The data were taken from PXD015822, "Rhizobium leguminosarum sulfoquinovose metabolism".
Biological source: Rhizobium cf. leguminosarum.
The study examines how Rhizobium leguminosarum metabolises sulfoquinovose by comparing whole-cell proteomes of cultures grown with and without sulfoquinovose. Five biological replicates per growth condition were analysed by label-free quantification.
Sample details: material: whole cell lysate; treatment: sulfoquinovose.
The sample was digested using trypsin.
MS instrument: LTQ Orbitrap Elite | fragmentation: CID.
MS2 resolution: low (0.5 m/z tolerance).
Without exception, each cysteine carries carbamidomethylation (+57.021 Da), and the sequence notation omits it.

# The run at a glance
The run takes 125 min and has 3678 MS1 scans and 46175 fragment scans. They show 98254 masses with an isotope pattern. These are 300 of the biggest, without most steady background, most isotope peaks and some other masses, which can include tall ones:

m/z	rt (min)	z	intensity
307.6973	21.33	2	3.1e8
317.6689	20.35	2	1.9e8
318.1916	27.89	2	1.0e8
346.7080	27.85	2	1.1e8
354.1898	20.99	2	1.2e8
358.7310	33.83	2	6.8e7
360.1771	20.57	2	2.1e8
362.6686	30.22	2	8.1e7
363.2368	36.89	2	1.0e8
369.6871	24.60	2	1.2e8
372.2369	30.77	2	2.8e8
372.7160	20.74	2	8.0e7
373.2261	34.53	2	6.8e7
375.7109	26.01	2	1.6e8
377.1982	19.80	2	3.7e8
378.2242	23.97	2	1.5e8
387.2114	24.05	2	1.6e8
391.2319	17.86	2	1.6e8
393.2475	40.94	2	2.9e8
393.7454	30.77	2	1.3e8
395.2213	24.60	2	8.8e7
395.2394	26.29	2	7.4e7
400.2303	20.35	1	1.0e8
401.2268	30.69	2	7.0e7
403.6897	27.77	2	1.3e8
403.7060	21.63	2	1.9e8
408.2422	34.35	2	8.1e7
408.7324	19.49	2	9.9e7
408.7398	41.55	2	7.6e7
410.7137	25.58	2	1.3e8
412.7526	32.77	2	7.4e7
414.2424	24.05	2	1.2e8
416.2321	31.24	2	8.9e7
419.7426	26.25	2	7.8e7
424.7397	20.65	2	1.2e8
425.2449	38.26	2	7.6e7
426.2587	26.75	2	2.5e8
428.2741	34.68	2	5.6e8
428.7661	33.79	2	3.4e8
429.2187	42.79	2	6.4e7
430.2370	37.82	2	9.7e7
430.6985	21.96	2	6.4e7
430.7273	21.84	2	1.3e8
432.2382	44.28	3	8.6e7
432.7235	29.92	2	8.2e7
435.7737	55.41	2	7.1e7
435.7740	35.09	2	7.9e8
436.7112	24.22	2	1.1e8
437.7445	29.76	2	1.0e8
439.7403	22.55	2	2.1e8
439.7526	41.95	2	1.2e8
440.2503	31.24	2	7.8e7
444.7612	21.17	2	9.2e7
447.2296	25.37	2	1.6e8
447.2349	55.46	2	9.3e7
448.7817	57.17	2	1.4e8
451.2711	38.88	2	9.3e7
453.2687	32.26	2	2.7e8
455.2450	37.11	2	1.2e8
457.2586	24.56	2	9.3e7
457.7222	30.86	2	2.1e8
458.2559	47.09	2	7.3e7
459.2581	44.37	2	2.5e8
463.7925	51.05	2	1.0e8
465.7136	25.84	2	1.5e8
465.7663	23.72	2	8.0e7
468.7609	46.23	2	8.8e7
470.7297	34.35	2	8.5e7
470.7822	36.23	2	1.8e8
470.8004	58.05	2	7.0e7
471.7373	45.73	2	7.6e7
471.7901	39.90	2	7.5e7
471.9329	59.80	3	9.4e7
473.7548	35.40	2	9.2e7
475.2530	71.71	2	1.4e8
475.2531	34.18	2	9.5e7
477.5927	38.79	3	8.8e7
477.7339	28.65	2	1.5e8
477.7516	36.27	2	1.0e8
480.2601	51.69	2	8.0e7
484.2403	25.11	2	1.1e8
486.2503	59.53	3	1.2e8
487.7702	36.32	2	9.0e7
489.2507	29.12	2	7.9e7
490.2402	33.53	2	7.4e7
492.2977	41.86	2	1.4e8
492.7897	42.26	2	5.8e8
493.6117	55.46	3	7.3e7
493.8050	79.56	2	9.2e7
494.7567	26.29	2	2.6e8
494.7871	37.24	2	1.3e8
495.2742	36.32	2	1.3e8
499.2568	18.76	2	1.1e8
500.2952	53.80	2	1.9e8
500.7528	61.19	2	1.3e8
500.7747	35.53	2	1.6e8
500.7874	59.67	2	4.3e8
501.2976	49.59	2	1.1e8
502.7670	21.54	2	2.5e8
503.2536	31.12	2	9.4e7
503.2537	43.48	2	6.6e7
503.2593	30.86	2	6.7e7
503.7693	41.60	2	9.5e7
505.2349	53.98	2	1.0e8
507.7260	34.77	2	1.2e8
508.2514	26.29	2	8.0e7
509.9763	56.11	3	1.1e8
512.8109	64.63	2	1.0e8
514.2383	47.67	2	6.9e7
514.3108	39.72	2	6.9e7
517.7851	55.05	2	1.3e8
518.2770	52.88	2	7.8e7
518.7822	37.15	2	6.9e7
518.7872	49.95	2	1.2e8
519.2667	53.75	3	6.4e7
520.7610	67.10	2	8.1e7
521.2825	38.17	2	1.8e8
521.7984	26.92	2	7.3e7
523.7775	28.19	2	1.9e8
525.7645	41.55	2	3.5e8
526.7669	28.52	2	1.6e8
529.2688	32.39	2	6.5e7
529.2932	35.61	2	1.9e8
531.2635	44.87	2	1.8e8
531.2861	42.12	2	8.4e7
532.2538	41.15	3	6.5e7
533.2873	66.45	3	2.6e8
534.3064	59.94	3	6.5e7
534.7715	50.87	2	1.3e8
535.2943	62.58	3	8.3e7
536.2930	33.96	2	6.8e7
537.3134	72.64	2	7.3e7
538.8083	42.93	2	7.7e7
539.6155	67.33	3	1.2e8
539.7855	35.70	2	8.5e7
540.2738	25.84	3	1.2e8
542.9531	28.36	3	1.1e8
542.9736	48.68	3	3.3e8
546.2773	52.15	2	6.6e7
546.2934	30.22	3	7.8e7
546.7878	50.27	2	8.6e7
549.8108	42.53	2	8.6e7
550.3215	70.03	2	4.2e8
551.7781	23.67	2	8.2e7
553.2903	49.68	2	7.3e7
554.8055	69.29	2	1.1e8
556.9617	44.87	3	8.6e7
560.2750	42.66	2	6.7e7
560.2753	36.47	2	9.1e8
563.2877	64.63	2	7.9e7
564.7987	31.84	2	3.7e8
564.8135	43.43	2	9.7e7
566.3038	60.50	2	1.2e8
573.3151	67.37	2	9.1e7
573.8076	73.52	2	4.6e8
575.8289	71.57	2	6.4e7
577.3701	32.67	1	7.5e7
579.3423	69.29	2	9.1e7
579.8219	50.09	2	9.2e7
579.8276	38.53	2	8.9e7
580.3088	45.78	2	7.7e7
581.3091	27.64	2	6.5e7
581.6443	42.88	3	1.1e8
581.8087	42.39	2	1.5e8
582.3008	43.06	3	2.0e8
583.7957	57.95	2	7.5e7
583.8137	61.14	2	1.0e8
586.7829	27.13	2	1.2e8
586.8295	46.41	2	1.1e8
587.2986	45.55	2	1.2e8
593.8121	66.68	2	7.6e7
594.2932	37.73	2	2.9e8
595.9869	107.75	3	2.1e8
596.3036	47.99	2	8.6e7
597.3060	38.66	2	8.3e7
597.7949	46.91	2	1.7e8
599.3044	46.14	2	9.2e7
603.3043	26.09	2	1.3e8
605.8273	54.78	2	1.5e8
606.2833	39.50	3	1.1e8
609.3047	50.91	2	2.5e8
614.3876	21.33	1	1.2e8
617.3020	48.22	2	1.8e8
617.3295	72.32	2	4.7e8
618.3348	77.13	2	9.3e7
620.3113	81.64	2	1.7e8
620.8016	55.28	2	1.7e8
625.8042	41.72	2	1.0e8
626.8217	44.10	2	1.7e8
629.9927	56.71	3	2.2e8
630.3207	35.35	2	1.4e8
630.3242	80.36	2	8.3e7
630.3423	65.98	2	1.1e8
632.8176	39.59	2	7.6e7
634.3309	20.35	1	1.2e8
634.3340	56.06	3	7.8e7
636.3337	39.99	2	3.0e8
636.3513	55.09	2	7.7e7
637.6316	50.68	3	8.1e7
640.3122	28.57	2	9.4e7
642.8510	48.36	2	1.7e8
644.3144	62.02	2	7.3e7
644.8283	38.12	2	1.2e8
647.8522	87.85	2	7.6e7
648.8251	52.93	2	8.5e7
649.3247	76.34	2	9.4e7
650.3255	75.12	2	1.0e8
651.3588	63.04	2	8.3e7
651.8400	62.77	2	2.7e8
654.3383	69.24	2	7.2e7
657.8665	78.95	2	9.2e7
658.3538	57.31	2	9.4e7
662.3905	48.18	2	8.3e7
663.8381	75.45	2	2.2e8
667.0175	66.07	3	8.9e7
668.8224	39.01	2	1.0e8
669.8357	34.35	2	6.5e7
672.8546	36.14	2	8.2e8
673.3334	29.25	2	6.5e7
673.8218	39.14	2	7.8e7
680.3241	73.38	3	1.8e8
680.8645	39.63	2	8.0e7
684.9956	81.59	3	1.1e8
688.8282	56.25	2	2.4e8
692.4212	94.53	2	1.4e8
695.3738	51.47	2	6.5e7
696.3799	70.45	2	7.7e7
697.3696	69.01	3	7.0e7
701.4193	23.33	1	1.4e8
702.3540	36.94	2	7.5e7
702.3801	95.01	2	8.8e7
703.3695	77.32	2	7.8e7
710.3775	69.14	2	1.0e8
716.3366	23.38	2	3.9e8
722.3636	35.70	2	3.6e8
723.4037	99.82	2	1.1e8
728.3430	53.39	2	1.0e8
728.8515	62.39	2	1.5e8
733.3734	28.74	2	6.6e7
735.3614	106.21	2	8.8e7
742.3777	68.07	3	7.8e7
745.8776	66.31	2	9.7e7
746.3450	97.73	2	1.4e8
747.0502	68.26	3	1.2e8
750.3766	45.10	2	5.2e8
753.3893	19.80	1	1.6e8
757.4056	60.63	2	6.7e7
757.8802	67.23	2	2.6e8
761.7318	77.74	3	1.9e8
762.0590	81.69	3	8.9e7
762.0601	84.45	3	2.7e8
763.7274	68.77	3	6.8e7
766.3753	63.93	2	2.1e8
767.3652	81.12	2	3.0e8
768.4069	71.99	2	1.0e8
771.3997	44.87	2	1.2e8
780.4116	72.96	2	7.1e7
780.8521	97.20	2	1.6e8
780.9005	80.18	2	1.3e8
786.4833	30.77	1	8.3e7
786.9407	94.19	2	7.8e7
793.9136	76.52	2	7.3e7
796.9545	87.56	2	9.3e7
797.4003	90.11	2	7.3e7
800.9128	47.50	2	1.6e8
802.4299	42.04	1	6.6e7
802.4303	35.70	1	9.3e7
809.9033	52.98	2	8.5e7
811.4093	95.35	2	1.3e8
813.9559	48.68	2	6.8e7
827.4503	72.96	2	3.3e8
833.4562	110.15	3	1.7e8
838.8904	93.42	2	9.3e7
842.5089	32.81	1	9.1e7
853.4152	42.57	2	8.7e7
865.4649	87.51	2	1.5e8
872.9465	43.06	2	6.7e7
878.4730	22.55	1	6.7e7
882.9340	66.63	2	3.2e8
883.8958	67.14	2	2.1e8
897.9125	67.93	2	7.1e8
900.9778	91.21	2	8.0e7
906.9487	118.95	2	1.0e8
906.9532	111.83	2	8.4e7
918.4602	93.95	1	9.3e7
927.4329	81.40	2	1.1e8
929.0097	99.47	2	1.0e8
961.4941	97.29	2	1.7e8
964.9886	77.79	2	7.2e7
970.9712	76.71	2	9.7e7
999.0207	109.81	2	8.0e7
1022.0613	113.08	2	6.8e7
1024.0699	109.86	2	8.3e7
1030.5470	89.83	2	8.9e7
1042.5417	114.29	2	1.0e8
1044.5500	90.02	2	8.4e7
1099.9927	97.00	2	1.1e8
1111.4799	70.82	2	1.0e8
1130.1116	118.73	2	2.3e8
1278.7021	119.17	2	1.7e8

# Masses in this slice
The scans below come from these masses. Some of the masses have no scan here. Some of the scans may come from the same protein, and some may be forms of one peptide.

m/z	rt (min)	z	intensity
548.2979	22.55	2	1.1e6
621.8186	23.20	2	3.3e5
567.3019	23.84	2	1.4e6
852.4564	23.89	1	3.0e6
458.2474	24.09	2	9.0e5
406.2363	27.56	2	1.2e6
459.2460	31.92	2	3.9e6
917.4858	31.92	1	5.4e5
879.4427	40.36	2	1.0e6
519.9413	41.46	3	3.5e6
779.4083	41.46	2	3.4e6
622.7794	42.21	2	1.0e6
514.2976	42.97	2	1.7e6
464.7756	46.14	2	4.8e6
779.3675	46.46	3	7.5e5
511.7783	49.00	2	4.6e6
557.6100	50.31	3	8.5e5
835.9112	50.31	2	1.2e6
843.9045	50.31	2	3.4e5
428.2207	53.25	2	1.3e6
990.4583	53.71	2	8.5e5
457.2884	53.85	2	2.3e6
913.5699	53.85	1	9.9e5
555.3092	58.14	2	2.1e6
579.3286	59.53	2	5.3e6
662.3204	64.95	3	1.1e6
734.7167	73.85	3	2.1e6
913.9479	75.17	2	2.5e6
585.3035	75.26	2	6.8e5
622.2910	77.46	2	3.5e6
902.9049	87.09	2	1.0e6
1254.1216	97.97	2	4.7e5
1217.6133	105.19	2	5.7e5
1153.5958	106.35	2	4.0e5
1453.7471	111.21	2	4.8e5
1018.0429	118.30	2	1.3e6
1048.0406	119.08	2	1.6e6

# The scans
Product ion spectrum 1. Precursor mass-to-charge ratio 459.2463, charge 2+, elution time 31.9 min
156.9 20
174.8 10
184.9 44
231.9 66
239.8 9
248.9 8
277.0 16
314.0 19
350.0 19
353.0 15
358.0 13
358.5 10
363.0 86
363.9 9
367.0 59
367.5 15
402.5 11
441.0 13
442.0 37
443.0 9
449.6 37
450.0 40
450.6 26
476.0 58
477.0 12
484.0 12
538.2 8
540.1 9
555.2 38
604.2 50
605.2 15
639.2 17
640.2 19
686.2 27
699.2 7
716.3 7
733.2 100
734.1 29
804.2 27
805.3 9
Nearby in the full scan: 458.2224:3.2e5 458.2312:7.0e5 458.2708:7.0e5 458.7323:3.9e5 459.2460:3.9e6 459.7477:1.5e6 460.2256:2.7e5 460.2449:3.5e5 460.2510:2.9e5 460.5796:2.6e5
What it could be:
#1 LAEQIMGR, almost certain, 99%
Labelled peaks: 156.9: y1-H2O or a2; 174.8: y1; 184.9: b2; 231.9: y2; 314.0: b3; 363.0: y3; 363.9: y3 isotope; 367.0: y6^2; 402.5: y7^2; 442.0: b4; 443.0: b4 isotope; 450.0: prec-H2O^2; 476.0: y4; 477.0: y4 isotope; 538.2: b5-NH3; 555.2: b5; 604.2: y5; 605.2: y5 isotope; 686.2: b6; 716.3: y6-NH3; 733.2: y6; 734.1: y6 isotope; 804.2: y7; 805.3: y7 isotope

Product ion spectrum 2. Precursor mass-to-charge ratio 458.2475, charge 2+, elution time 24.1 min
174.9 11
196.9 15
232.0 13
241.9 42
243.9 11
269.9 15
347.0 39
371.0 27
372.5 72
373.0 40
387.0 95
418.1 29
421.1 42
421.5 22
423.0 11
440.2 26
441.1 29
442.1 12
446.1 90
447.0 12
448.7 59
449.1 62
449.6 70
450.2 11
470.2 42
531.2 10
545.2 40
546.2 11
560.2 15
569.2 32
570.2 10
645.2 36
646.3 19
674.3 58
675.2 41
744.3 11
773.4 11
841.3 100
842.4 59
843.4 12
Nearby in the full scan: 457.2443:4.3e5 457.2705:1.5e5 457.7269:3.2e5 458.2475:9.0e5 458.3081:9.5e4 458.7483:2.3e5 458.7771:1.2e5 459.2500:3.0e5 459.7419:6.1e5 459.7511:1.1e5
What it could be:
#1 AAVEVVN[Deamidated]GR, almost certain, 98%
Labelled peaks: 174.9: y1; 232.0: y2; 241.9: b3; 347.0: y3; 371.0: b4; 387.0: y7^2; 446.1: y4; 447.0: y4 isotope; 449.1: prec-H2O^2; 470.2: b5; 545.2: y5; 546.2: y5 isotope; 569.2: b6; 570.2: b6 isotope; 674.3: y6; 773.4: y7

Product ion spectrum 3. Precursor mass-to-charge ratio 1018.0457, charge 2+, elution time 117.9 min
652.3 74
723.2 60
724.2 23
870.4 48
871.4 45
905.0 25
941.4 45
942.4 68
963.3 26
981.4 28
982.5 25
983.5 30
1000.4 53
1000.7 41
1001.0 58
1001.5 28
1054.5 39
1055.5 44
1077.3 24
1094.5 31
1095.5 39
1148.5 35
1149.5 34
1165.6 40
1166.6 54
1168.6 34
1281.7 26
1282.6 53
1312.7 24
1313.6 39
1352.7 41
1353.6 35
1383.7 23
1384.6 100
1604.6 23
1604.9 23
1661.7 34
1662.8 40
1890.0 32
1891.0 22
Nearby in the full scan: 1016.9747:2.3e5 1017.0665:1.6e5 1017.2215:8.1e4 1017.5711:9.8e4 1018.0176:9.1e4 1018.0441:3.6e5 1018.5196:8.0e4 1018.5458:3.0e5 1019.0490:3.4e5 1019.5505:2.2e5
What it could be:
#1 GAVVGDALANLLAFAGYGVEK, highly likely, 90%
Labelled peaks: 652.3: y6; 723.2: y7; 724.2: y7 isotope; 870.4: y8; 941.4: y9; 981.4: b11; 1054.5: y10; 1094.5: b12; 1165.6: b13; 1281.7: y12; 1312.7: b14; 1352.7: y13; 1353.6: y13 isotope; 1383.7: b15

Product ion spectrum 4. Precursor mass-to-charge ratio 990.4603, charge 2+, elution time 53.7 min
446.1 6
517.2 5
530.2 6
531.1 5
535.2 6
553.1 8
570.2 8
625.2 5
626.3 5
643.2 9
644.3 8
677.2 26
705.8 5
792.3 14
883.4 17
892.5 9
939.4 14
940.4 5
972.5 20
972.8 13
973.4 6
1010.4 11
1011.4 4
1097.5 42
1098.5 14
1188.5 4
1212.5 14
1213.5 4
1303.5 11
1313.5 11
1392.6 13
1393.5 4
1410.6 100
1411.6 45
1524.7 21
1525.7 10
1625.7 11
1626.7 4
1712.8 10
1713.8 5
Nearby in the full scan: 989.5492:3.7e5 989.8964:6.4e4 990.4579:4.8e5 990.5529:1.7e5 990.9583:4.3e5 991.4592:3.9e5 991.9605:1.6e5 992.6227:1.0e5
What it could be:
#1 PVASTNPTDSAFDCAGITR, almost certain, 99%
Labelled peaks: 446.1: y4; 517.2: y5; 553.1: b6-NH3; 570.2: b6; 677.2: y6; 705.8: y13^2; 792.3: y7; 883.4: b9; 892.5: y17^2; 939.4: y8; 940.4: y8 isotope; 1010.4: y9; 1011.4: y9 isotope; 1097.5: y10; 1098.5: y10 isotope; 1188.5: b12; 1212.5: y11; 1213.5: y11 isotope; 1303.5: b13; 1313.5: y12; 1392.6: y13-H2O; 1410.6: y13; 1411.6: y13 isotope; 1524.7: y14; 1525.7: y14 isotope; 1625.7: y15; 1626.7: y15 isotope; 1712.8: y16; 1713.8: y16 isotope

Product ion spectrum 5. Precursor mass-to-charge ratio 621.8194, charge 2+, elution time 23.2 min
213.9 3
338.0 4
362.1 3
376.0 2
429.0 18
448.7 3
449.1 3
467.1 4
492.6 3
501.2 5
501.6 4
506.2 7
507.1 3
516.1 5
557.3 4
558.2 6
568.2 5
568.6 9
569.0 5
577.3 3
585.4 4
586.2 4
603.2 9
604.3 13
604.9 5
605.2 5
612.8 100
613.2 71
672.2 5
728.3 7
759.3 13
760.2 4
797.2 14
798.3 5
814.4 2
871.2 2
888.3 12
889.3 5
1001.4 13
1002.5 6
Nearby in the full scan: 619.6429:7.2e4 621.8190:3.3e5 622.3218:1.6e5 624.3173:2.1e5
What it could be:
#1 QIIESNEPGAGK, almost certain, 99%
Labelled peaks: 429.0: y5; 467.1: b4-NH3; 501.2: y10^2; 558.2: y6; 612.8: prec-H2O^2; 672.2: y7; 759.3: y8; 760.2: y8 isotope; 797.2: b7-NH3; 798.3: b7-NH3 isotope; 814.4: b7; 871.2: y9-NH3; 888.3: y9; 889.3: y9 isotope; 1001.4: y10; 1002.5: y10 isotope

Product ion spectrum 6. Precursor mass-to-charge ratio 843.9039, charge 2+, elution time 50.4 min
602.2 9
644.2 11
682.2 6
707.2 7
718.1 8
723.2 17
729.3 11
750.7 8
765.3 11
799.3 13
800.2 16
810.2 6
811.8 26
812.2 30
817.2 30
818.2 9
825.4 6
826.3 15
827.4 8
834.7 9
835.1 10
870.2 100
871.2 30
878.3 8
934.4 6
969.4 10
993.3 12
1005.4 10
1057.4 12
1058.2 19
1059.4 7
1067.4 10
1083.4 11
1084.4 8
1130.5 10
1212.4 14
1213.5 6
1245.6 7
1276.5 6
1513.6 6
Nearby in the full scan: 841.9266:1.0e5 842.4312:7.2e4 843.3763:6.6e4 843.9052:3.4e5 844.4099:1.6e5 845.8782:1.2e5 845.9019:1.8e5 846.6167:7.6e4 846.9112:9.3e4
What it could be:
#1 DASHGDVATNAAM[Oxidation]VLAK, highly likely, 90%
Labelled peaks: 682.2: b7; 707.2: y14^2; 750.7: y15^2; 835.1: prec-H2O^2; 934.4: y9; 1005.4: y10; 1276.5: y13

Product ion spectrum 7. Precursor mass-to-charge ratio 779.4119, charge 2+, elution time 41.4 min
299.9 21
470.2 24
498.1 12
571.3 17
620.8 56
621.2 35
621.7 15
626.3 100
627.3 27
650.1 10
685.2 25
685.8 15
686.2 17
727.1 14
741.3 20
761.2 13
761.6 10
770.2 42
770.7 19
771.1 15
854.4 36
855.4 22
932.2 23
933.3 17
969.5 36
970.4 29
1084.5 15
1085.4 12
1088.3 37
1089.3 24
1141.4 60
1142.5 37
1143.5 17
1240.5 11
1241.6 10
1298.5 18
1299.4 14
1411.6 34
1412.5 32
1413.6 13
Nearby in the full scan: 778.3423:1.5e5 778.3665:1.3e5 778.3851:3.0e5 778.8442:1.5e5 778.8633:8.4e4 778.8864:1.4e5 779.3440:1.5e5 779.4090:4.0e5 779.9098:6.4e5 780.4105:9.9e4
What it could be:
#1 STEVGDDIDRPLIK, almost certain, 99%
Labelled peaks: 299.9: b3-H2O; 470.2: y4; 571.3: y10^2; 620.8: y11^2; 626.3: y5; 627.3: y5 isotope; 685.2: y12^2; 741.3: y6; 770.2: prec-H2O^2; 854.4: y7; 855.4: y7 isotope; 932.2: b9; 969.5: y8; 970.4: y8 isotope; 1084.5: y9; 1085.4: y9 isotope; 1088.3: b10; 1089.3: b10 isotope; 1141.4: y10; 1142.5: y10 isotope; 1240.5: y11; 1241.6: y11 isotope; 1298.5: b12; 1299.4: b12 isotope; 1411.6: b13; 1412.5: b13 isotope

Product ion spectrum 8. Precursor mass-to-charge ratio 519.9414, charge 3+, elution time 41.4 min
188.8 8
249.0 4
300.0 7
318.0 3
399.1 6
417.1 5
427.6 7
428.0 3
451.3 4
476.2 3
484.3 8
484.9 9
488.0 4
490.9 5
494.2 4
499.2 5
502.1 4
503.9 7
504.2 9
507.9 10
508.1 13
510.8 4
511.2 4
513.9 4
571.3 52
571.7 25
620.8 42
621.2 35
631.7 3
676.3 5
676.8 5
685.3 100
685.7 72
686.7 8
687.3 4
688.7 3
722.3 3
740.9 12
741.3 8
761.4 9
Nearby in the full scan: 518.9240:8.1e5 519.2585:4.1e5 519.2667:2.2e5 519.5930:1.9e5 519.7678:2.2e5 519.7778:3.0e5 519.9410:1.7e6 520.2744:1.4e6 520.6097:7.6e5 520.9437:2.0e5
Same neutral mass as scan 7, at another charge and at about the same time. Shared peaks include scan 7's y6, y10^2, y11^2 and y12^2.
What it could be:
#1 STEVGDDIDRPLIK, highly likely, 90%
Labelled peaks: 188.8: b2; 300.0: b3-H2O; 318.0: b3; 399.1: b4-H2O; 417.1: b4; 427.6: y7^2; 484.9: y8^2 or y13-H2O^3; 571.3: y10^2; 620.8: y11^2; 685.3: y12^2; 741.3: y6

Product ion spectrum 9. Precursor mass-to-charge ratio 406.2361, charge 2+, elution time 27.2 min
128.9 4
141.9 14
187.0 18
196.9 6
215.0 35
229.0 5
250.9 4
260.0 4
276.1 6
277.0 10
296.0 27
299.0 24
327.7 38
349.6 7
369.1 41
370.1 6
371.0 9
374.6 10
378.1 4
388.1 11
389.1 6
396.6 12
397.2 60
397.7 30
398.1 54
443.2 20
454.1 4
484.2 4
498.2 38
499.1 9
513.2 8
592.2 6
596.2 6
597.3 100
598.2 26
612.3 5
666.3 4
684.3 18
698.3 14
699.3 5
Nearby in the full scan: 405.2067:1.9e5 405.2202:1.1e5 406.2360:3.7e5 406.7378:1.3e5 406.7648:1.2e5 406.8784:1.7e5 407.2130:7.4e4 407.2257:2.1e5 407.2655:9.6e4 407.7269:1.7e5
What it could be:
#1 ITVEPPR, more likely than not, 75%
Labelled peaks: 187.0: a2; 215.0: b2; 296.0: b3-H2O; 299.0: y5^2; 349.6: y6^2; 369.1: y3; 370.1: y3 isotope; 397.2: prec-H2O^2; 443.2: b4; 498.2: y4; 499.1: y4 isotope; 597.3: y5; 598.2: y5 isotope; 698.3: y6; 699.3: y6 isotope

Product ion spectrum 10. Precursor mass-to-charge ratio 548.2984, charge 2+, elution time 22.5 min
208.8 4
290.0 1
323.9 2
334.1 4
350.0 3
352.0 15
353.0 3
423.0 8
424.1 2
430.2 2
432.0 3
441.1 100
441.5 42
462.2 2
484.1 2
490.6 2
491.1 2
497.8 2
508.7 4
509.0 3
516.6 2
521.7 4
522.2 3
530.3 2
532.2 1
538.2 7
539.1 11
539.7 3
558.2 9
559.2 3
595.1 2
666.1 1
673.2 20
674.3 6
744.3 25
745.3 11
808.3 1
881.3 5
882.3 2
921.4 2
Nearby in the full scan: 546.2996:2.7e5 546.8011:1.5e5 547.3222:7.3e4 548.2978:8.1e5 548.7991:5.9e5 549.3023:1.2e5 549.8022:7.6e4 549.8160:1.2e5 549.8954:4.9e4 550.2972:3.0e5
What it could be:
#1 TLHAN[Deamidated]GAAAIR, almost certain, 99%
Labelled peaks: 334.1: b3-H2O; 352.0: b3; 353.0: b3 isotope; 423.0: b4; 424.1: b4 isotope; 430.2: y4; 441.1: y9^2; 538.2: b5; 539.1: prec-H2O^2; 558.2: y6; 559.2: y6 isotope; 595.1: b6; 673.2: y7; 674.3: y7 isotope; 744.3: y8; 745.3: y8 isotope; 808.3: b9; 881.3: y9; 882.3: y9 isotope; 921.4: b10

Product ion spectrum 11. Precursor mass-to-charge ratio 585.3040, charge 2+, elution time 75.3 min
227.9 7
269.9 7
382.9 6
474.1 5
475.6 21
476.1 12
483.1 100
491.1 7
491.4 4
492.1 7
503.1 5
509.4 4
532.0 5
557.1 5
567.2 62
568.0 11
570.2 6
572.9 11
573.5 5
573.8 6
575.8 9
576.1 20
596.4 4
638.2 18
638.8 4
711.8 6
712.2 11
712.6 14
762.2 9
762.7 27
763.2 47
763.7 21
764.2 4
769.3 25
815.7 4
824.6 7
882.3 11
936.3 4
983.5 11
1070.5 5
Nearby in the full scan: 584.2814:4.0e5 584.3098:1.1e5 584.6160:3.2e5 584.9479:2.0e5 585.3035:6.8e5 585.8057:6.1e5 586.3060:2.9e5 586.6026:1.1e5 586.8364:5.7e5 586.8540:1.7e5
What it could be:
#1 VSTLMFWASK, almost certain, 99%
Labelled peaks: 269.9: b3-H2O; 474.1: y4-NH3; 483.1: y8-H2O^2; 491.1: y4; 492.1: y8^2; 576.1: prec-H2O^2; 638.2: y5; 769.3: y6; 882.3: y7; 936.3: b8; 983.5: y8; 1070.5: y9

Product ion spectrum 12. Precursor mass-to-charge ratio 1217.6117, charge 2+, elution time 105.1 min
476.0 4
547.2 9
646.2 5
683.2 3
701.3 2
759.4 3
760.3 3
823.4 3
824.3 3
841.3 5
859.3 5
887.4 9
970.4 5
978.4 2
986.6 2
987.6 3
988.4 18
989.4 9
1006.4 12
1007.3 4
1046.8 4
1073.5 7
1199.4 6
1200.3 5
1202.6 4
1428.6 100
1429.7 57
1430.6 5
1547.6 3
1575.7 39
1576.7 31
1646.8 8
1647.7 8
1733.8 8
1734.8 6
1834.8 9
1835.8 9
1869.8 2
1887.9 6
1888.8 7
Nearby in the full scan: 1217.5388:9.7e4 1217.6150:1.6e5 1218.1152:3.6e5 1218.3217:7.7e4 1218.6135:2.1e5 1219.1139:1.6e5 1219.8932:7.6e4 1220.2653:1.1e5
What it could be:
#1 GWVSGLTSAFPEESVQLVAATER, almost certain, 99%
Labelled peaks: 547.2: y5; 646.2: y6; 683.2: b7-H2O; 701.3: b7; 759.4: y7; 841.3: b9-H2O; 859.3: b9; 887.4: y8; 978.4: a10; 986.6: y9; 988.4: b10-H2O; 989.4: b10-H2O isotope; 1006.4: b10; 1007.3: b10 isotope; 1073.5: y10; 1202.6: y11; 1428.6: y13; 1429.7: y13 isotope; 1547.6: b15; 1575.7: y14; 1576.7: y14 isotope; 1646.8: y15; 1647.7: y15 isotope; 1733.8: y16; 1734.8: y16 isotope; 1834.8: y17; 1835.8: y17 isotope; 1869.8: b18-H2O; 1887.9: b18; 1888.8: b18 isotope

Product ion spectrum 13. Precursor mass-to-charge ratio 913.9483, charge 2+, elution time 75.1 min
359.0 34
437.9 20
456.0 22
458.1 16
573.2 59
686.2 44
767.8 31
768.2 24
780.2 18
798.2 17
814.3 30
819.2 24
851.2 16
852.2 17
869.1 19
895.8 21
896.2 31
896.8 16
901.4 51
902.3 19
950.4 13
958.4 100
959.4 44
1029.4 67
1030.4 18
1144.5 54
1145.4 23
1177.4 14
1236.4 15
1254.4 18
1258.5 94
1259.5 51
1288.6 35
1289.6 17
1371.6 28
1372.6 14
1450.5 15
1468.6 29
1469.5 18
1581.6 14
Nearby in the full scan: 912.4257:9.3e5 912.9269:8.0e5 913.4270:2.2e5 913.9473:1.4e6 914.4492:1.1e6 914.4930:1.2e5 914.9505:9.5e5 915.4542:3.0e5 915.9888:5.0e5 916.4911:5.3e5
What it could be:
#1 EYYINDAGSQIDVLAR, almost certain, 99%
Labelled peaks: 359.0: y3; 437.9: b3-H2O; 456.0: b3; 458.1: y4; 573.2: y5; 686.2: y6; 767.8: y14^2; 780.2: b6-H2O; 798.2: b6; 814.3: y7; 851.2: b7-H2O; 852.2: b7-NH3; 869.1: b7; 901.4: y8; 902.3: y8 isotope; 958.4: y9; 959.4: y9 isotope; 1029.4: y10; 1030.4: y10 isotope; 1144.5: y11; 1145.4: y11 isotope; 1236.4: b11-H2O; 1254.4: b11; 1258.5: y12; 1259.5: y12 isotope; 1371.6: y13; 1372.6: y13 isotope; 1450.5: b13-H2O; 1468.6: b13; 1469.5: b13 isotope; 1581.6: b14

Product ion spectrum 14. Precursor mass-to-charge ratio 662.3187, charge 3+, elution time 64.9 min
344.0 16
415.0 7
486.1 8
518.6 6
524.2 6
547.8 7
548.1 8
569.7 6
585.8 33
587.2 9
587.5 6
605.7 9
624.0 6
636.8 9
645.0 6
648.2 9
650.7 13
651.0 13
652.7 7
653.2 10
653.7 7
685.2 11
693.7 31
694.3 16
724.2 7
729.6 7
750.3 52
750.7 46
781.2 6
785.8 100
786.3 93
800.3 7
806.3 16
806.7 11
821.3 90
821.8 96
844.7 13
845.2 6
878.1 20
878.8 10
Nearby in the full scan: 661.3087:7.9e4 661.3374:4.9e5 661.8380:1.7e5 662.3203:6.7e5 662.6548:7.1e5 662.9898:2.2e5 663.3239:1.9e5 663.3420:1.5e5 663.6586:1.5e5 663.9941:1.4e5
What it could be:
#1 DDLAALNVHHDVFFSER, almost certain, 99%
Labelled peaks: 344.0: b3; 415.0: b4; 486.1: b5; 548.1: y14^3; 585.8: y15^3; 587.2: y9^2; 624.0: y16^3; 636.8: y10^2; 650.7: b12^2; 685.2: y5; 693.7: y11^2; 724.2: b13^2; 750.3: y12^2; 785.8: y13^2; 821.8: y14^2; 878.1: y15^2

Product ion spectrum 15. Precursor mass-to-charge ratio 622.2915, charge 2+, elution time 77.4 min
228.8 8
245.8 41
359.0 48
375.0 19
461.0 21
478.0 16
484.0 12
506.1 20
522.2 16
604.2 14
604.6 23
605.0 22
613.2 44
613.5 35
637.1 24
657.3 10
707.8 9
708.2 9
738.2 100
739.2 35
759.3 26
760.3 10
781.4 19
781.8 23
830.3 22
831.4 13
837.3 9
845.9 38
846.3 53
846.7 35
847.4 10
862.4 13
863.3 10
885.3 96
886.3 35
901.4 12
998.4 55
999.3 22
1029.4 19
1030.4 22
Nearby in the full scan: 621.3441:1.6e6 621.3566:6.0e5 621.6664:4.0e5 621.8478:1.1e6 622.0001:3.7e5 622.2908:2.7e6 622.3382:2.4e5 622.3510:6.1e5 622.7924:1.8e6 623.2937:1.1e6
What it could be:
#1 MNLFTDFEAR, almost certain, 99%
Labelled peaks: 245.8: b2 or y2; 359.0: b3; 375.0: y3; 478.0: a4; 506.1: b4; 522.2: y4; 613.2: prec-H2O^2; 637.1: y5; 738.2: y6; 739.2: y6 isotope; 885.3: y7; 886.3: y7 isotope; 998.4: y8; 999.3: y8 isotope

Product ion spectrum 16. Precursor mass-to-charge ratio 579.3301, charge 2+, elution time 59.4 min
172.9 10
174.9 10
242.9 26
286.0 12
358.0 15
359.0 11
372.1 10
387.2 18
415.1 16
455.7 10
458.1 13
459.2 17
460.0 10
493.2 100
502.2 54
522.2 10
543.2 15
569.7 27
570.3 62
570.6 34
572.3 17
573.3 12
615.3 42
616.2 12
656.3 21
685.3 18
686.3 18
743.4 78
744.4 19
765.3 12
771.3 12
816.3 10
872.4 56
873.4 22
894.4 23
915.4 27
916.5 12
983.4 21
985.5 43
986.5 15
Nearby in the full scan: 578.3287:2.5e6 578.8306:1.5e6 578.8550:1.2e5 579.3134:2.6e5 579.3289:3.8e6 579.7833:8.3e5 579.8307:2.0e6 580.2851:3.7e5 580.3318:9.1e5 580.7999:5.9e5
What it could be:
#1 TALEQIDLVR, almost certain, 99%
Labelled peaks: 172.9: b2; 286.0: b3; 372.1: y6^2; 387.2: y3; 415.1: b4; 493.2: y8^2; 502.2: y4; 543.2: b5; 570.3: prec-H2O^2; 615.3: y5; 616.2: y5 isotope; 656.3: b6; 743.4: y6; 744.4: y6 isotope; 771.3: b7; 872.4: y7; 873.4: y7 isotope; 983.4: b9; 985.5: y8; 986.5: y8 isotope

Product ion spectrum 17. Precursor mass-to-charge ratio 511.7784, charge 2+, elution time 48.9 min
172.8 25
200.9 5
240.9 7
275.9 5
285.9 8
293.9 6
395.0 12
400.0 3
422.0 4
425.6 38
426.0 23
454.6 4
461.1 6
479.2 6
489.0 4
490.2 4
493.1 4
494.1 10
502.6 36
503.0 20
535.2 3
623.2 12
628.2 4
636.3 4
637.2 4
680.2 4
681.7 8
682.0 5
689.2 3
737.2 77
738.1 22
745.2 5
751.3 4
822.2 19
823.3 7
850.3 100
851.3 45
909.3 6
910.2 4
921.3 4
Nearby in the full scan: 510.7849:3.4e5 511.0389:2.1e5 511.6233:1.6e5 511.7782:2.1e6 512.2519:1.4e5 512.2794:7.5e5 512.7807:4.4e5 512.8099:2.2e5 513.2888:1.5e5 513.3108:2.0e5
What it could be:
#1 TAINDLTFK, almost certain, 99%
Labelled peaks: 172.8: b2; 285.9: b3; 293.9: y2; 395.0: y3; 400.0: b4; 425.6: y7^2; 461.1: y8^2; 490.2: y4-H2O; 502.6: prec-H2O^2; 623.2: y5; 628.2: b6; 737.2: y6; 738.1: y6 isotope; 850.3: y7; 851.3: y7 isotope; 921.3: y8

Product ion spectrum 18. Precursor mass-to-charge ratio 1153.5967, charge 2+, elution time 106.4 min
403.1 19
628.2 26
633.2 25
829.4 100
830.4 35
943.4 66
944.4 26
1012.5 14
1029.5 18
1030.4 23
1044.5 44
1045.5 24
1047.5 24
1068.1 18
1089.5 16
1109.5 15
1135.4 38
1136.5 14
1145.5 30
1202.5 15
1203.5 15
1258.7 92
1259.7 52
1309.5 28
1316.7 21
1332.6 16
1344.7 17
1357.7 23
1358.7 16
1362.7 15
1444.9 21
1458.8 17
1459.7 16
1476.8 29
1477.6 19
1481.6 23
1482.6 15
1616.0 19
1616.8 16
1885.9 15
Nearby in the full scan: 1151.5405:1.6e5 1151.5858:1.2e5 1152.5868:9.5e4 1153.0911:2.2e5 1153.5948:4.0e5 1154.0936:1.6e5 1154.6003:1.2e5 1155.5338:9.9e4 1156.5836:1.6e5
What it could be:
#1 GILSGDFGNSVLTTNPVMVDIR isolated at M+1, almost certain, 99%
Labelled peaks: 403.1: y3; 633.2: y5; 829.4: y7; 830.4: y7 isotope; 943.4: y8; 944.4: y8 isotope; 1029.5: b11-H2O; 1030.4: b11-NH3; 1044.5: y9; 1045.5: y9 isotope; 1047.5: b11; 1068.1: y20^2; 1145.5: y10; 1258.7: y11; 1259.7: y11 isotope; 1344.7: b14-H2O; 1357.7: y12; 1358.7: y12 isotope; 1362.7: b14; 1444.9: y13; 1458.8: b15-H2O; 1476.8: b15; 1477.6: b15 isotope; 1616.0: y15; 1616.8: y15 isotope; 1885.9: b19-NH3

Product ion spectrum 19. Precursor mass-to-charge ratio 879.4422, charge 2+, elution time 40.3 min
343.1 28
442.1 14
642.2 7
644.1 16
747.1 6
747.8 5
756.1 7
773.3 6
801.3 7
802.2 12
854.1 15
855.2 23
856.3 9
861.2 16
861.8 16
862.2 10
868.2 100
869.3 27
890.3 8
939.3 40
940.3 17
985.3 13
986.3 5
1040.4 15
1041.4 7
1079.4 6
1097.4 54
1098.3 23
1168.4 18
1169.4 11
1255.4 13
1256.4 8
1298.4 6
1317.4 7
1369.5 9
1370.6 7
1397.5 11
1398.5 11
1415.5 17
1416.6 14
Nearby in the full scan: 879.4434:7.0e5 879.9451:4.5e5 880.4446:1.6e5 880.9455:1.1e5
What it could be:
#1 FVAANSAGTAPEAEVPAR, almost certain, 99%
Labelled peaks: 343.1: y3; 442.1: y4; 642.2: y6; 644.1: b7-NH3; 747.1: y16-H2O^2; 756.1: y16^2; 801.3: b9-H2O; 802.2: b9-NH3; 868.2: y8; 869.3: y8 isotope; 890.3: b10; 939.3: y9; 940.3: y9 isotope; 1040.4: y10; 1041.4: y10 isotope; 1079.4: y11-H2O; 1097.4: y11; 1168.4: y12; 1255.4: y13; 1256.4: y13 isotope; 1298.4: b14-H2O; 1369.5: y14; 1370.6: y14 isotope; 1397.5: b15-H2O; 1398.5: b15-NH3; 1415.5: b15; 1416.6: b15 isotope

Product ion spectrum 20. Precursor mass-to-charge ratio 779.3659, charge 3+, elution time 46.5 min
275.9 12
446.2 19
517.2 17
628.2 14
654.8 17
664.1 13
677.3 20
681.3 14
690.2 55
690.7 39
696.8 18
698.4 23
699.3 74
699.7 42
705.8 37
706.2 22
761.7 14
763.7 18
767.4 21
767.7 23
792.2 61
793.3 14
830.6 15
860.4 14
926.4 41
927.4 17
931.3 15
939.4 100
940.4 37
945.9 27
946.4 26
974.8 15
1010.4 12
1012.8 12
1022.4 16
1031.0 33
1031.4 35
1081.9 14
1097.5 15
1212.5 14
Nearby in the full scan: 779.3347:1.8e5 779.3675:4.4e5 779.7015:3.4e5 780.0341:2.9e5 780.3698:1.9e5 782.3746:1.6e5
Relative to scan 4, this peptide measures about 356.17 Da heavier. The peaks in common include scan 4's y5, y6, y7, y8, y9, y10, y11 and y13^2. Shifted by that mass: that scan's b6 to 926.4 (b9 here).
What it could be:
#1 EARPVASTNPTDSAFDCAGITR, almost certain, 99%
Labelled peaks: 275.9: y2; 446.2: y4; 517.2: y5; 654.8: b13-H2O^2; 664.1: b13^2; 677.3: y6; 690.2: b14-H2O^2; 696.8: y13-H2O^2; 699.3: b14^2; 705.8: y13^2; 763.7: b15-H2O^2; 792.2: y7; 793.3: y7 isotope; 830.6: b16^2; 926.4: b9; 927.4: b9 isotope; 939.4: y8; 940.4: y8 isotope; 945.9: b18^2; 974.8: b19^2; 1010.4: y9; 1022.4: b20-NH3^2 or b20-H2O^2; 1031.4: b20^2; 1081.9: b21^2; 1097.5: y10; 1212.5: y11

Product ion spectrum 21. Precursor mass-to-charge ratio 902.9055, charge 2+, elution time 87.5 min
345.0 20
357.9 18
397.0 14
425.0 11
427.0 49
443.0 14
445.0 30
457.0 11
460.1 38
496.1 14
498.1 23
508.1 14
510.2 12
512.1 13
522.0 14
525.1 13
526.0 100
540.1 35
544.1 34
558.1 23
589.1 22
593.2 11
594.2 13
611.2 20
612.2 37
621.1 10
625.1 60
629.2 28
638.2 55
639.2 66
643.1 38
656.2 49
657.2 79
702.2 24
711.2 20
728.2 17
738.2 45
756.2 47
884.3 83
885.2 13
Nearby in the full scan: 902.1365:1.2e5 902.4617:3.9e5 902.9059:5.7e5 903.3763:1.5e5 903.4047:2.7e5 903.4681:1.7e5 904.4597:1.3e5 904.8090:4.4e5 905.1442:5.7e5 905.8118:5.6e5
What it could be:
#1 SDGSYTYFAADVAYFK, highly likely, 90%
Labelled peaks: 443.0: y8^2; 457.0: y3; 510.2: b5; 593.2: b6-H2O; 611.2: b6; 756.2: b7-H2O; 884.3: y8; 885.2: y8 isotope

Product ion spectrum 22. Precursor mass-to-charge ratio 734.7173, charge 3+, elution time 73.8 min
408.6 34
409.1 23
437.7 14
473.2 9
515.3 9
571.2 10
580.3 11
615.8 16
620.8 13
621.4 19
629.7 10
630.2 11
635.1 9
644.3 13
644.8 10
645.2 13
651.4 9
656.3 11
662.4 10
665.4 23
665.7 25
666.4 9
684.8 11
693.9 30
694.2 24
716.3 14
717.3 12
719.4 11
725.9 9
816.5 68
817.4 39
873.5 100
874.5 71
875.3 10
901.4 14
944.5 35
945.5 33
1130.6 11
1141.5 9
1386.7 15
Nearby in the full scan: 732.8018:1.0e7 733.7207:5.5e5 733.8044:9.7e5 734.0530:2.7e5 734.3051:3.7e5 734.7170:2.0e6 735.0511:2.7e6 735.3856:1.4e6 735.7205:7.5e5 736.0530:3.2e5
What it could be:
#1 LKEDSDVADVSVAGPGFINIR, almost certain, 99%
Labelled peaks: 515.3: y4; 580.3: b11^2; 615.8: y12^2; 620.8: b12-H2O^2; 630.2: b12^2; 656.3: b13-H2O^2; 662.4: y5; 665.7: b13^2; 693.9: b14^2; 719.4: y6; 816.5: y7; 817.4: y7 isotope; 873.5: y8; 874.5: y8 isotope; 901.4: b18^2; 944.5: y9; 1130.6: y11; 1141.5: b11-H2O; 1386.7: b14

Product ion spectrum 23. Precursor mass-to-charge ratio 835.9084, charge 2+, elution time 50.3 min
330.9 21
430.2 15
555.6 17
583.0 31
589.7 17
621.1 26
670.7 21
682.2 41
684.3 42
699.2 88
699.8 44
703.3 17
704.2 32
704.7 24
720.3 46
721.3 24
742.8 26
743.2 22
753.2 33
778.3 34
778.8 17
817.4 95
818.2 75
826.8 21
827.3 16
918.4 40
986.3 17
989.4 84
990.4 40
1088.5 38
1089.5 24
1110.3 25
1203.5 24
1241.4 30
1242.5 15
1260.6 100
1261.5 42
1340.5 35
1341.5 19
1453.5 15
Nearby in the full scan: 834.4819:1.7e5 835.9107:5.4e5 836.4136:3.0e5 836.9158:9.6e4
Relative to scan 6, this peptide measures about 15.99 Da lighter. Recurring here: that scan's b7. Shifted by that mass, divided by the ion's charge: scan 6's y9 to 918.4, y10 to 989.4, y13 to 1260.6, y14^2 to 699.2, y15^2 to 742.8.
What it could be:
#1 DASHGDVATNAAMVLAK, almost certain, 99%
Labelled peaks: 330.9: y3; 430.2: y4; 555.6: b12^2; 583.0: b6; 621.1: b13^2; 670.7: b14^2; 682.2: b7; 699.2: y14^2; 703.3: y7; 742.8: y15^2; 753.2: b8; 778.3: y16^2; 817.4: y8; 826.8: prec-H2O^2; 918.4: y9; 989.4: y10; 990.4: y10 isotope; 1088.5: y11; 1089.5: y11 isotope; 1110.3: b12; 1203.5: y12; 1241.4: b13; 1242.5: b13 isotope; 1260.6: y13; 1261.5: y13 isotope; 1340.5: b14; 1341.5: b14 isotope; 1453.5: b15

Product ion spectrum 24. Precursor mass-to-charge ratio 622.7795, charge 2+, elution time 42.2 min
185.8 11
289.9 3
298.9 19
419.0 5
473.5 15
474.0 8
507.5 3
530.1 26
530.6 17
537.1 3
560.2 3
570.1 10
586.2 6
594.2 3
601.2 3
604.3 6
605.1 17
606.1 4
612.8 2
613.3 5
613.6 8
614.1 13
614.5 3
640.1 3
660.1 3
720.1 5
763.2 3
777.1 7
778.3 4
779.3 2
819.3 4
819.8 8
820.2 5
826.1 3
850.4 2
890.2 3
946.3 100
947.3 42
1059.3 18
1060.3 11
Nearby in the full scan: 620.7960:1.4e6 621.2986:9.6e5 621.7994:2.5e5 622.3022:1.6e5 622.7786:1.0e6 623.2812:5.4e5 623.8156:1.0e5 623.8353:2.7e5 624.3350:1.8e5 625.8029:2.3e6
What it could be:
#1 GQLPEDWEDR, almost certain, 99%
Labelled peaks: 185.8: b2; 289.9: y2; 298.9: b3; 419.0: y3; 473.5: y7^2; 530.1: y8^2; 594.2: y9^2; 605.1: y4; 606.1: y4 isotope; 613.6: prec-H2O^2; 640.1: b6; 720.1: y5; 826.1: b7; 946.3: y7; 947.3: y7 isotope; 1059.3: y8; 1060.3: y8 isotope

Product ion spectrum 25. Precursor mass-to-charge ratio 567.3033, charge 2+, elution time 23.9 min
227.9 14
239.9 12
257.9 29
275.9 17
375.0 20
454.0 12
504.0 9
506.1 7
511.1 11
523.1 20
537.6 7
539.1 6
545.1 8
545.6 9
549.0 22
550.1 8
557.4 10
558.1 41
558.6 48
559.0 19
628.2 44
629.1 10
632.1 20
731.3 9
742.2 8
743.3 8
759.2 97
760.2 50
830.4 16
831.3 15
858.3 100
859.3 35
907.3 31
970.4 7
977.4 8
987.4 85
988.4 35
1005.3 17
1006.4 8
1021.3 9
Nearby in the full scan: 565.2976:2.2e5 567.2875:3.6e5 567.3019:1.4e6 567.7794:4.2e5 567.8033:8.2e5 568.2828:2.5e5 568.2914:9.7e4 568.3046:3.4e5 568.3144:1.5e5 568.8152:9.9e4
What it could be:
#1 RAEVTAMVEK, almost certain, 99%
Labelled peaks: 227.9: b2; 257.9: y2-H2O; 275.9: y2; 375.0: y3; 506.1: y4; 539.1: b5-H2O; 558.6: prec-H2O^2; 628.2: b6; 629.1: b6 isotope; 731.3: a7; 742.2: b7-NH3; 759.2: b7; 760.2: b7 isotope; 830.4: a8; 858.3: b8; 859.3: b8 isotope; 970.4: b9-NH3; 977.4: y9; 987.4: b9; 988.4: b9 isotope

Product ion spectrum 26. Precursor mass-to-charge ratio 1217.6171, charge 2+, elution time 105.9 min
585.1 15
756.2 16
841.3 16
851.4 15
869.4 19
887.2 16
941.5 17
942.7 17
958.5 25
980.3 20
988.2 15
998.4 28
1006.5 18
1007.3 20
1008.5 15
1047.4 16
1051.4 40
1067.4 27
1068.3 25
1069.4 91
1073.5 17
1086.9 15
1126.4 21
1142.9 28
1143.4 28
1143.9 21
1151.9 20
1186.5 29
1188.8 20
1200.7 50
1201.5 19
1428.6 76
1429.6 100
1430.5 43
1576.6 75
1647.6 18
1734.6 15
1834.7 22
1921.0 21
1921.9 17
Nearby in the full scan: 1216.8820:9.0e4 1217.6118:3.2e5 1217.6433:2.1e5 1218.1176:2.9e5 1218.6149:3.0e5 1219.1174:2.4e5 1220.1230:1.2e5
Same precursor as scan 12. The peaks in common include scan 12's b10, y8, y10, y13 and y17.
What it could be:
#1 GWVSGLTSAFPEESVQLVAATER, about even, 60%
Labelled peaks: 841.3: b9-H2O; 869.4: y8-H2O; 887.2: y8; 988.2: b10-H2O; 1006.5: b10; 1073.5: y10; 1086.9: y21-H2O^2; 1428.6: y13; 1834.7: y17

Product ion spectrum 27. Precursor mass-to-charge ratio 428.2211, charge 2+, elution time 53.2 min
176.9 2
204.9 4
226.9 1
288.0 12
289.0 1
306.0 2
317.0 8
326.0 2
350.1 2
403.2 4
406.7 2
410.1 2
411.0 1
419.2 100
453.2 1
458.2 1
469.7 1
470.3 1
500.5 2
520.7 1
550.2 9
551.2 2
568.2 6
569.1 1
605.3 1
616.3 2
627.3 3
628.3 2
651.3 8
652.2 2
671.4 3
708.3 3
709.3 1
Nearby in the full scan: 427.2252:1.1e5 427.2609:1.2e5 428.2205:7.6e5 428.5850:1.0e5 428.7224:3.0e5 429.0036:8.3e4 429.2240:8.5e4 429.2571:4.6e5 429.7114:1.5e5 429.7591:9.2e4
What it could be:
#1 FGTFDLR, almost certain, 99%
Labelled peaks: 288.0: b3-H2O; 306.0: b3; 317.0: y5-H2O^2; 326.0: y5^2; 403.2: y3; 419.2: prec-H2O^2; 453.2: b4; 550.2: y4; 551.2: y4 isotope; 568.2: b5; 569.1: b5 isotope; 651.3: y5; 652.2: y5 isotope; 708.3: y6; 709.3: y6 isotope

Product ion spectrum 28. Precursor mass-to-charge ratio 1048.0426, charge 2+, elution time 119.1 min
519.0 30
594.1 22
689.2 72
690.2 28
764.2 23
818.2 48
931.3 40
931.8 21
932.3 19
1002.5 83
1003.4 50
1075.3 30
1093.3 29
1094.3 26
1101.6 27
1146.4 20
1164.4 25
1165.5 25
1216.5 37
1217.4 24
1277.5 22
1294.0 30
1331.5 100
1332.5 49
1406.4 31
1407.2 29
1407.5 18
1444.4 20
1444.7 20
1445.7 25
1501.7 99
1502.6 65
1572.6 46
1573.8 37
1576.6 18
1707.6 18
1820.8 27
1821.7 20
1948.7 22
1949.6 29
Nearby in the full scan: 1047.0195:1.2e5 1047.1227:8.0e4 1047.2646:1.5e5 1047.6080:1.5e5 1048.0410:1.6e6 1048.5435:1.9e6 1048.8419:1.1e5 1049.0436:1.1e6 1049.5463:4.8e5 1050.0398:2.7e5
What it could be:
#1 FDIFAGLDDVALEGLMLGAK, almost certain, 99%
Labelled peaks: 519.0: y5; 594.1: b5; 689.2: y7; 690.2: y7 isotope; 764.2: b7; 818.2: y8; 931.3: y9; 1002.5: y10; 1003.4: y10 isotope; 1075.3: b10-H2O; 1093.3: b10; 1101.6: y11; 1146.4: b11-H2O; 1164.4: b11; 1216.5: y12; 1217.4: y12 isotope; 1277.5: b12; 1331.5: y13; 1332.5: y13 isotope; 1406.4: b13; 1407.2: b13 isotope; 1444.7: y14; 1445.7: b14-H2O; 1501.7: y15; 1502.6: y15 isotope; 1572.6: y16; 1573.8: y16 isotope; 1576.6: b15; 1707.6: b16; 1820.8: b17; 1821.7: b17 isotope; 1948.7: b19; 1949.6: b19 isotope

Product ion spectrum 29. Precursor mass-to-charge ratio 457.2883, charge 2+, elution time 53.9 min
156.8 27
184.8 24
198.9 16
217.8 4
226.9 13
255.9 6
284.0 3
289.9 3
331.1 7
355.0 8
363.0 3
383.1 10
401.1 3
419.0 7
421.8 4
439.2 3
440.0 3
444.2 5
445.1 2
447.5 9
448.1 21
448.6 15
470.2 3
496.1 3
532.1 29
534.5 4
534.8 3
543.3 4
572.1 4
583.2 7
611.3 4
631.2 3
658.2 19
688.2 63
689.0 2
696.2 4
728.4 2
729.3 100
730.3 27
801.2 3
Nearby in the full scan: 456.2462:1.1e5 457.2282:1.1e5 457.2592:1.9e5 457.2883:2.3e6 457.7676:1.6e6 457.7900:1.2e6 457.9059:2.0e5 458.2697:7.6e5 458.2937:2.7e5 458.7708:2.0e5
What it could be:
#1 ALADVIIAK, almost certain, 99%
Labelled peaks: 156.8: a2; 184.8: b2; 255.9: b3; 331.1: y3; 421.8: y8^2; 444.2: y4; 445.1: y4 isotope; 448.1: prec-H2O^2; 470.2: b5; 543.3: y5; 583.2: b6; 658.2: y6; 696.2: b7; 729.3: y7; 730.3: y7 isotope

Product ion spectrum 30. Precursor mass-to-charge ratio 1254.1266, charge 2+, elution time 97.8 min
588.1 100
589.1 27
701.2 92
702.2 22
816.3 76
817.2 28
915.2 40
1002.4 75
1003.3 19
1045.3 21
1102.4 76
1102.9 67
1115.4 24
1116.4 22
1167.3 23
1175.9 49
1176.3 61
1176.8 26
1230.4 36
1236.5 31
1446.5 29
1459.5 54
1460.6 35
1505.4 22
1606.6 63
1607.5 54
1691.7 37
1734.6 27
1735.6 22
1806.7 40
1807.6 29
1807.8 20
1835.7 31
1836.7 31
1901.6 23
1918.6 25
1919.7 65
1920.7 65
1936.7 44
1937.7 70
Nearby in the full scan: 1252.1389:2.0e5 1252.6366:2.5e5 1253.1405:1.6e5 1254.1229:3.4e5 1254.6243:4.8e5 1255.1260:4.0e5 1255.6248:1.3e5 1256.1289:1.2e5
What it could be:
#1 GVFPAVTTQFNDDLSVDLPSTQR, almost certain, 99%
Labelled peaks: 588.1: y5; 589.1: y5 isotope; 701.2: y6; 702.2: y6 isotope; 816.3: y7; 817.2: y7 isotope; 915.2: y8; 1002.4: y9; 1003.3: y9 isotope; 1045.3: y19-H2O^2 or y19-NH3^2; 1102.4: y20^2; 1115.4: y10; 1176.3: y21^2; 1230.4: y11; 1459.5: y13; 1460.6: y13 isotope; 1505.4: b14; 1606.6: y14; 1607.5: y14 isotope; 1691.7: b16; 1734.6: y15; 1735.6: y15 isotope; 1806.7: b17; 1807.6: b17 isotope; 1835.7: y16; 1836.7: y16 isotope; 1901.6: b18-H2O; 1919.7: b18; 1920.7: b18 isotope; 1936.7: y17

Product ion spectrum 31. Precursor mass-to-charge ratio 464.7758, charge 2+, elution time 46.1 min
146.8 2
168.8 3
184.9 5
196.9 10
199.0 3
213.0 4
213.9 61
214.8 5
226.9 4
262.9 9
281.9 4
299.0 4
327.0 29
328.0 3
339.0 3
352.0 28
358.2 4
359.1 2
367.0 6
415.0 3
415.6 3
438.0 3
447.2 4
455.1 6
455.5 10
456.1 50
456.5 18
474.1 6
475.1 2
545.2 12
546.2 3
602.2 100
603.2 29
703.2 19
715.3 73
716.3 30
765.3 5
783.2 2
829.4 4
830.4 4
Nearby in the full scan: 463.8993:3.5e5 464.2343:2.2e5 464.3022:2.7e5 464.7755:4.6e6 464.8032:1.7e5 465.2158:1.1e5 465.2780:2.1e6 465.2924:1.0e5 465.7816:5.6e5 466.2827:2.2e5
What it could be:
#1 VNIGADVLK, almost certain, 99%
Labelled peaks: 196.9: b2-NH3; 213.9: b2; 299.0: a3; 327.0: b3; 358.2: y7^2; 367.0: b4-NH3; 438.0: b5-NH3; 455.1: b5; 455.5: prec-H2O^2; 456.5: prec-NH3^2; 474.1: y4; 475.1: y4 isotope; 545.2: y5; 546.2: y5 isotope; 602.2: y6; 603.2: y6 isotope; 715.3: y7; 716.3: y7 isotope; 765.3: b8-NH3; 829.4: y8

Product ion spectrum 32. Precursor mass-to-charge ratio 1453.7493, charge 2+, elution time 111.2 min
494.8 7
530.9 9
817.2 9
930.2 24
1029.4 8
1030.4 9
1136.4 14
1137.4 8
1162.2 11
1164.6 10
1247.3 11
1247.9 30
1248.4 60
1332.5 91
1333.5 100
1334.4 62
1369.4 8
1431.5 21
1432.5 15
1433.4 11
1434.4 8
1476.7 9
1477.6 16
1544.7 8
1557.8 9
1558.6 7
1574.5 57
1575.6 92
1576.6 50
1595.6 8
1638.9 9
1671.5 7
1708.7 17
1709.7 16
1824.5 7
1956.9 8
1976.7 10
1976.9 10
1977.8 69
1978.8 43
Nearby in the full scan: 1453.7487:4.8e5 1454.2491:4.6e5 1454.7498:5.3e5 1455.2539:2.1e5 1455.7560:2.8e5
What it could be:
#1 IGEIPSGLYPGDYLVPVGQSLAADYGVR, highly likely, 90%
Labelled peaks: 930.2: b9; 1136.4: y11; 1137.4: y11 isotope; 1247.9: y24^2; 1332.5: y13; 1431.5: y14; 1432.5: y14 isotope; 1544.7: y15; 1574.5: b15; 1671.5: b16; 1976.7: y19

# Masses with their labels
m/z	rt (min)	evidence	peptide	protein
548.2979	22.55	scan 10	TLHAN[Deamidated]GAAAIR	argS
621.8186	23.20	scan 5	QIIESNEPGAGK	DUF2497 domain-containing protein (A0A7K3V991)
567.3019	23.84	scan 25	RAEVTAMVEK	Dihydrodipicolinate synthase family protein (A0A7Y2W6M6)
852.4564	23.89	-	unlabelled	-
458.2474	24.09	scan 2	AAVEVVN[Deamidated]GR	Dihydrodipicolinate synthase family protein (A0A7Y2W6M6)
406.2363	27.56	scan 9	ITVEPPR (uncertain)	argS, if the peptide is right
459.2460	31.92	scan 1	LAEQIMGR	Dihydrodipicolinate synthase family protein (A0A7Y2W6M6)
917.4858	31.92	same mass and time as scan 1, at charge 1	LAEQIMGR	Dihydrodipicolinate synthase family protein (A0A7Y2W6M6)
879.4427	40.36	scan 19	FVAANSAGTAPEAEVPAR	DUF2497 domain-containing protein (A0A7K3V991)
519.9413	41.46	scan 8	STEVGDDIDRPLIK	argS
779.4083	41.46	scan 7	STEVGDDIDRPLIK	argS
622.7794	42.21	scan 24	GQLPEDWEDR	argS
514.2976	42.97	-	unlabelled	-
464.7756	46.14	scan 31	VNIGADVLK	Dihydrodipicolinate synthase family protein (A0A7Y2W6M6)
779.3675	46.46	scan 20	EARPVASTNPTDSAFDCAGITR	Lipoprotein (A0A7Y2R098)
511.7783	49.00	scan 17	TAINDLTFK	argS
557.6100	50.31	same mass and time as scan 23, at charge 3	DASHGDVATNAAMVLAK	argS
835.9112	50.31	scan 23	DASHGDVATNAAMVLAK	argS
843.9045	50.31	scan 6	DASHGDVATNAAM[Oxidation]VLAK	argS
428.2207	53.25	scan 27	FGTFDLR	Glycosyltransferase (A0A4Q8XV28)
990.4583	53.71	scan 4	PVASTNPTDSAFDCAGITR	Lipoprotein (A0A7Y2R098)
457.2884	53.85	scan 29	ALADVIIAK	argS
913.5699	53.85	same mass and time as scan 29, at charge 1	ALADVIIAK	argS
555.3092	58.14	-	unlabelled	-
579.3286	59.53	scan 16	TALEQIDLVR	argS
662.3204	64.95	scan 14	DDLAALNVHHDVFFSER	argS
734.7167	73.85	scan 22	LKEDSDVADVSVAGPGFINIR	argS
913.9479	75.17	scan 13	EYYINDAGSQIDVLAR	argS
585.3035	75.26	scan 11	VSTLMFWASK	Glycosyltransferase (A0A4Q8XV28)
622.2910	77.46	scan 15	MNLFTDFEAR	argS
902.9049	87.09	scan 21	SDGSYTYFAADVAYFK	argS
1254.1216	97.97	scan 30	GVFPAVTTQFNDDLSVDLPSTQR	Dihydrodipicolinate synthase family protein (A0A7Y2W6M6)
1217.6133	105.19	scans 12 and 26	GWVSGLTSAFPEESVQLVAATER	Dihydrodipicolinate synthase family protein (A0A7Y2W6M6)
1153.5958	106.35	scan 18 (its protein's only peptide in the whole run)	GILSGDFGNSVLTTNPVMVDIR isolated at M+1	Peptide ABC transporter permease (A0A179BA50) (rests on one peptide)
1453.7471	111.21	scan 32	IGEIPSGLYPGDYLVPVGQSLAADYGVR	argS
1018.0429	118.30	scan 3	GAVVGDALANLLAFAGYGVEK	argS
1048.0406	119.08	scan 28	FDIFAGLDDVALEGLMLGAK	Dihydrodipicolinate synthase family protein (A0A7Y2W6M6)

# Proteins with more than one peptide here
- Scans 1, 2, 12, 25, 28, 30 and 31: 7 peptides of Dihydrodipicolinate synthase family protein (HLI17_19340, A0A7Y2W6M6, Rhizobium laguerreae). These scans cover residues 7-29, 65-73, 144-152, 184-226, 257-264 and 281-290 of its 303 residues. Scan 26 may belong here too.
- Scans 3, 6, 7, 8, 10, 13, 14, 15, 16, 17, 21, 22, 23, 24, 29 and 32: 14 peptides of Arginine--tRNA ligase (argS, A0A7Y2R3X3, Rhizobium laguerreae). These scans cover residues 1-10, 13-22, 40-56, 64-93, 144-180, 194-221, 248-284, 297-306 and 313-342 of its 585 residues. Scan 9 may belong here too.
- Scans 4 and 20: 2 peptides of Lipoprotein (HLI17_01525, A0A7Y2R098, Rhizobium laguerreae). These scans cover residues 36-57 of its 155 residues.
- Scans 5 and 19: 2 peptides of DUF2497 domain-containing protein (GR257_00605, A0A7K3V991, Rhizobium leguminosarum). These scans cover residues 21-32 and 78-95 of its 291 residues.
- Scans 11 and 27: 2 peptides of Glycosyltransferase (ELI03_02170, A0A4Q8XV28, Rhizobium leguminosarum). These scans cover residues 172-178 and 240-249 of its 262 residues.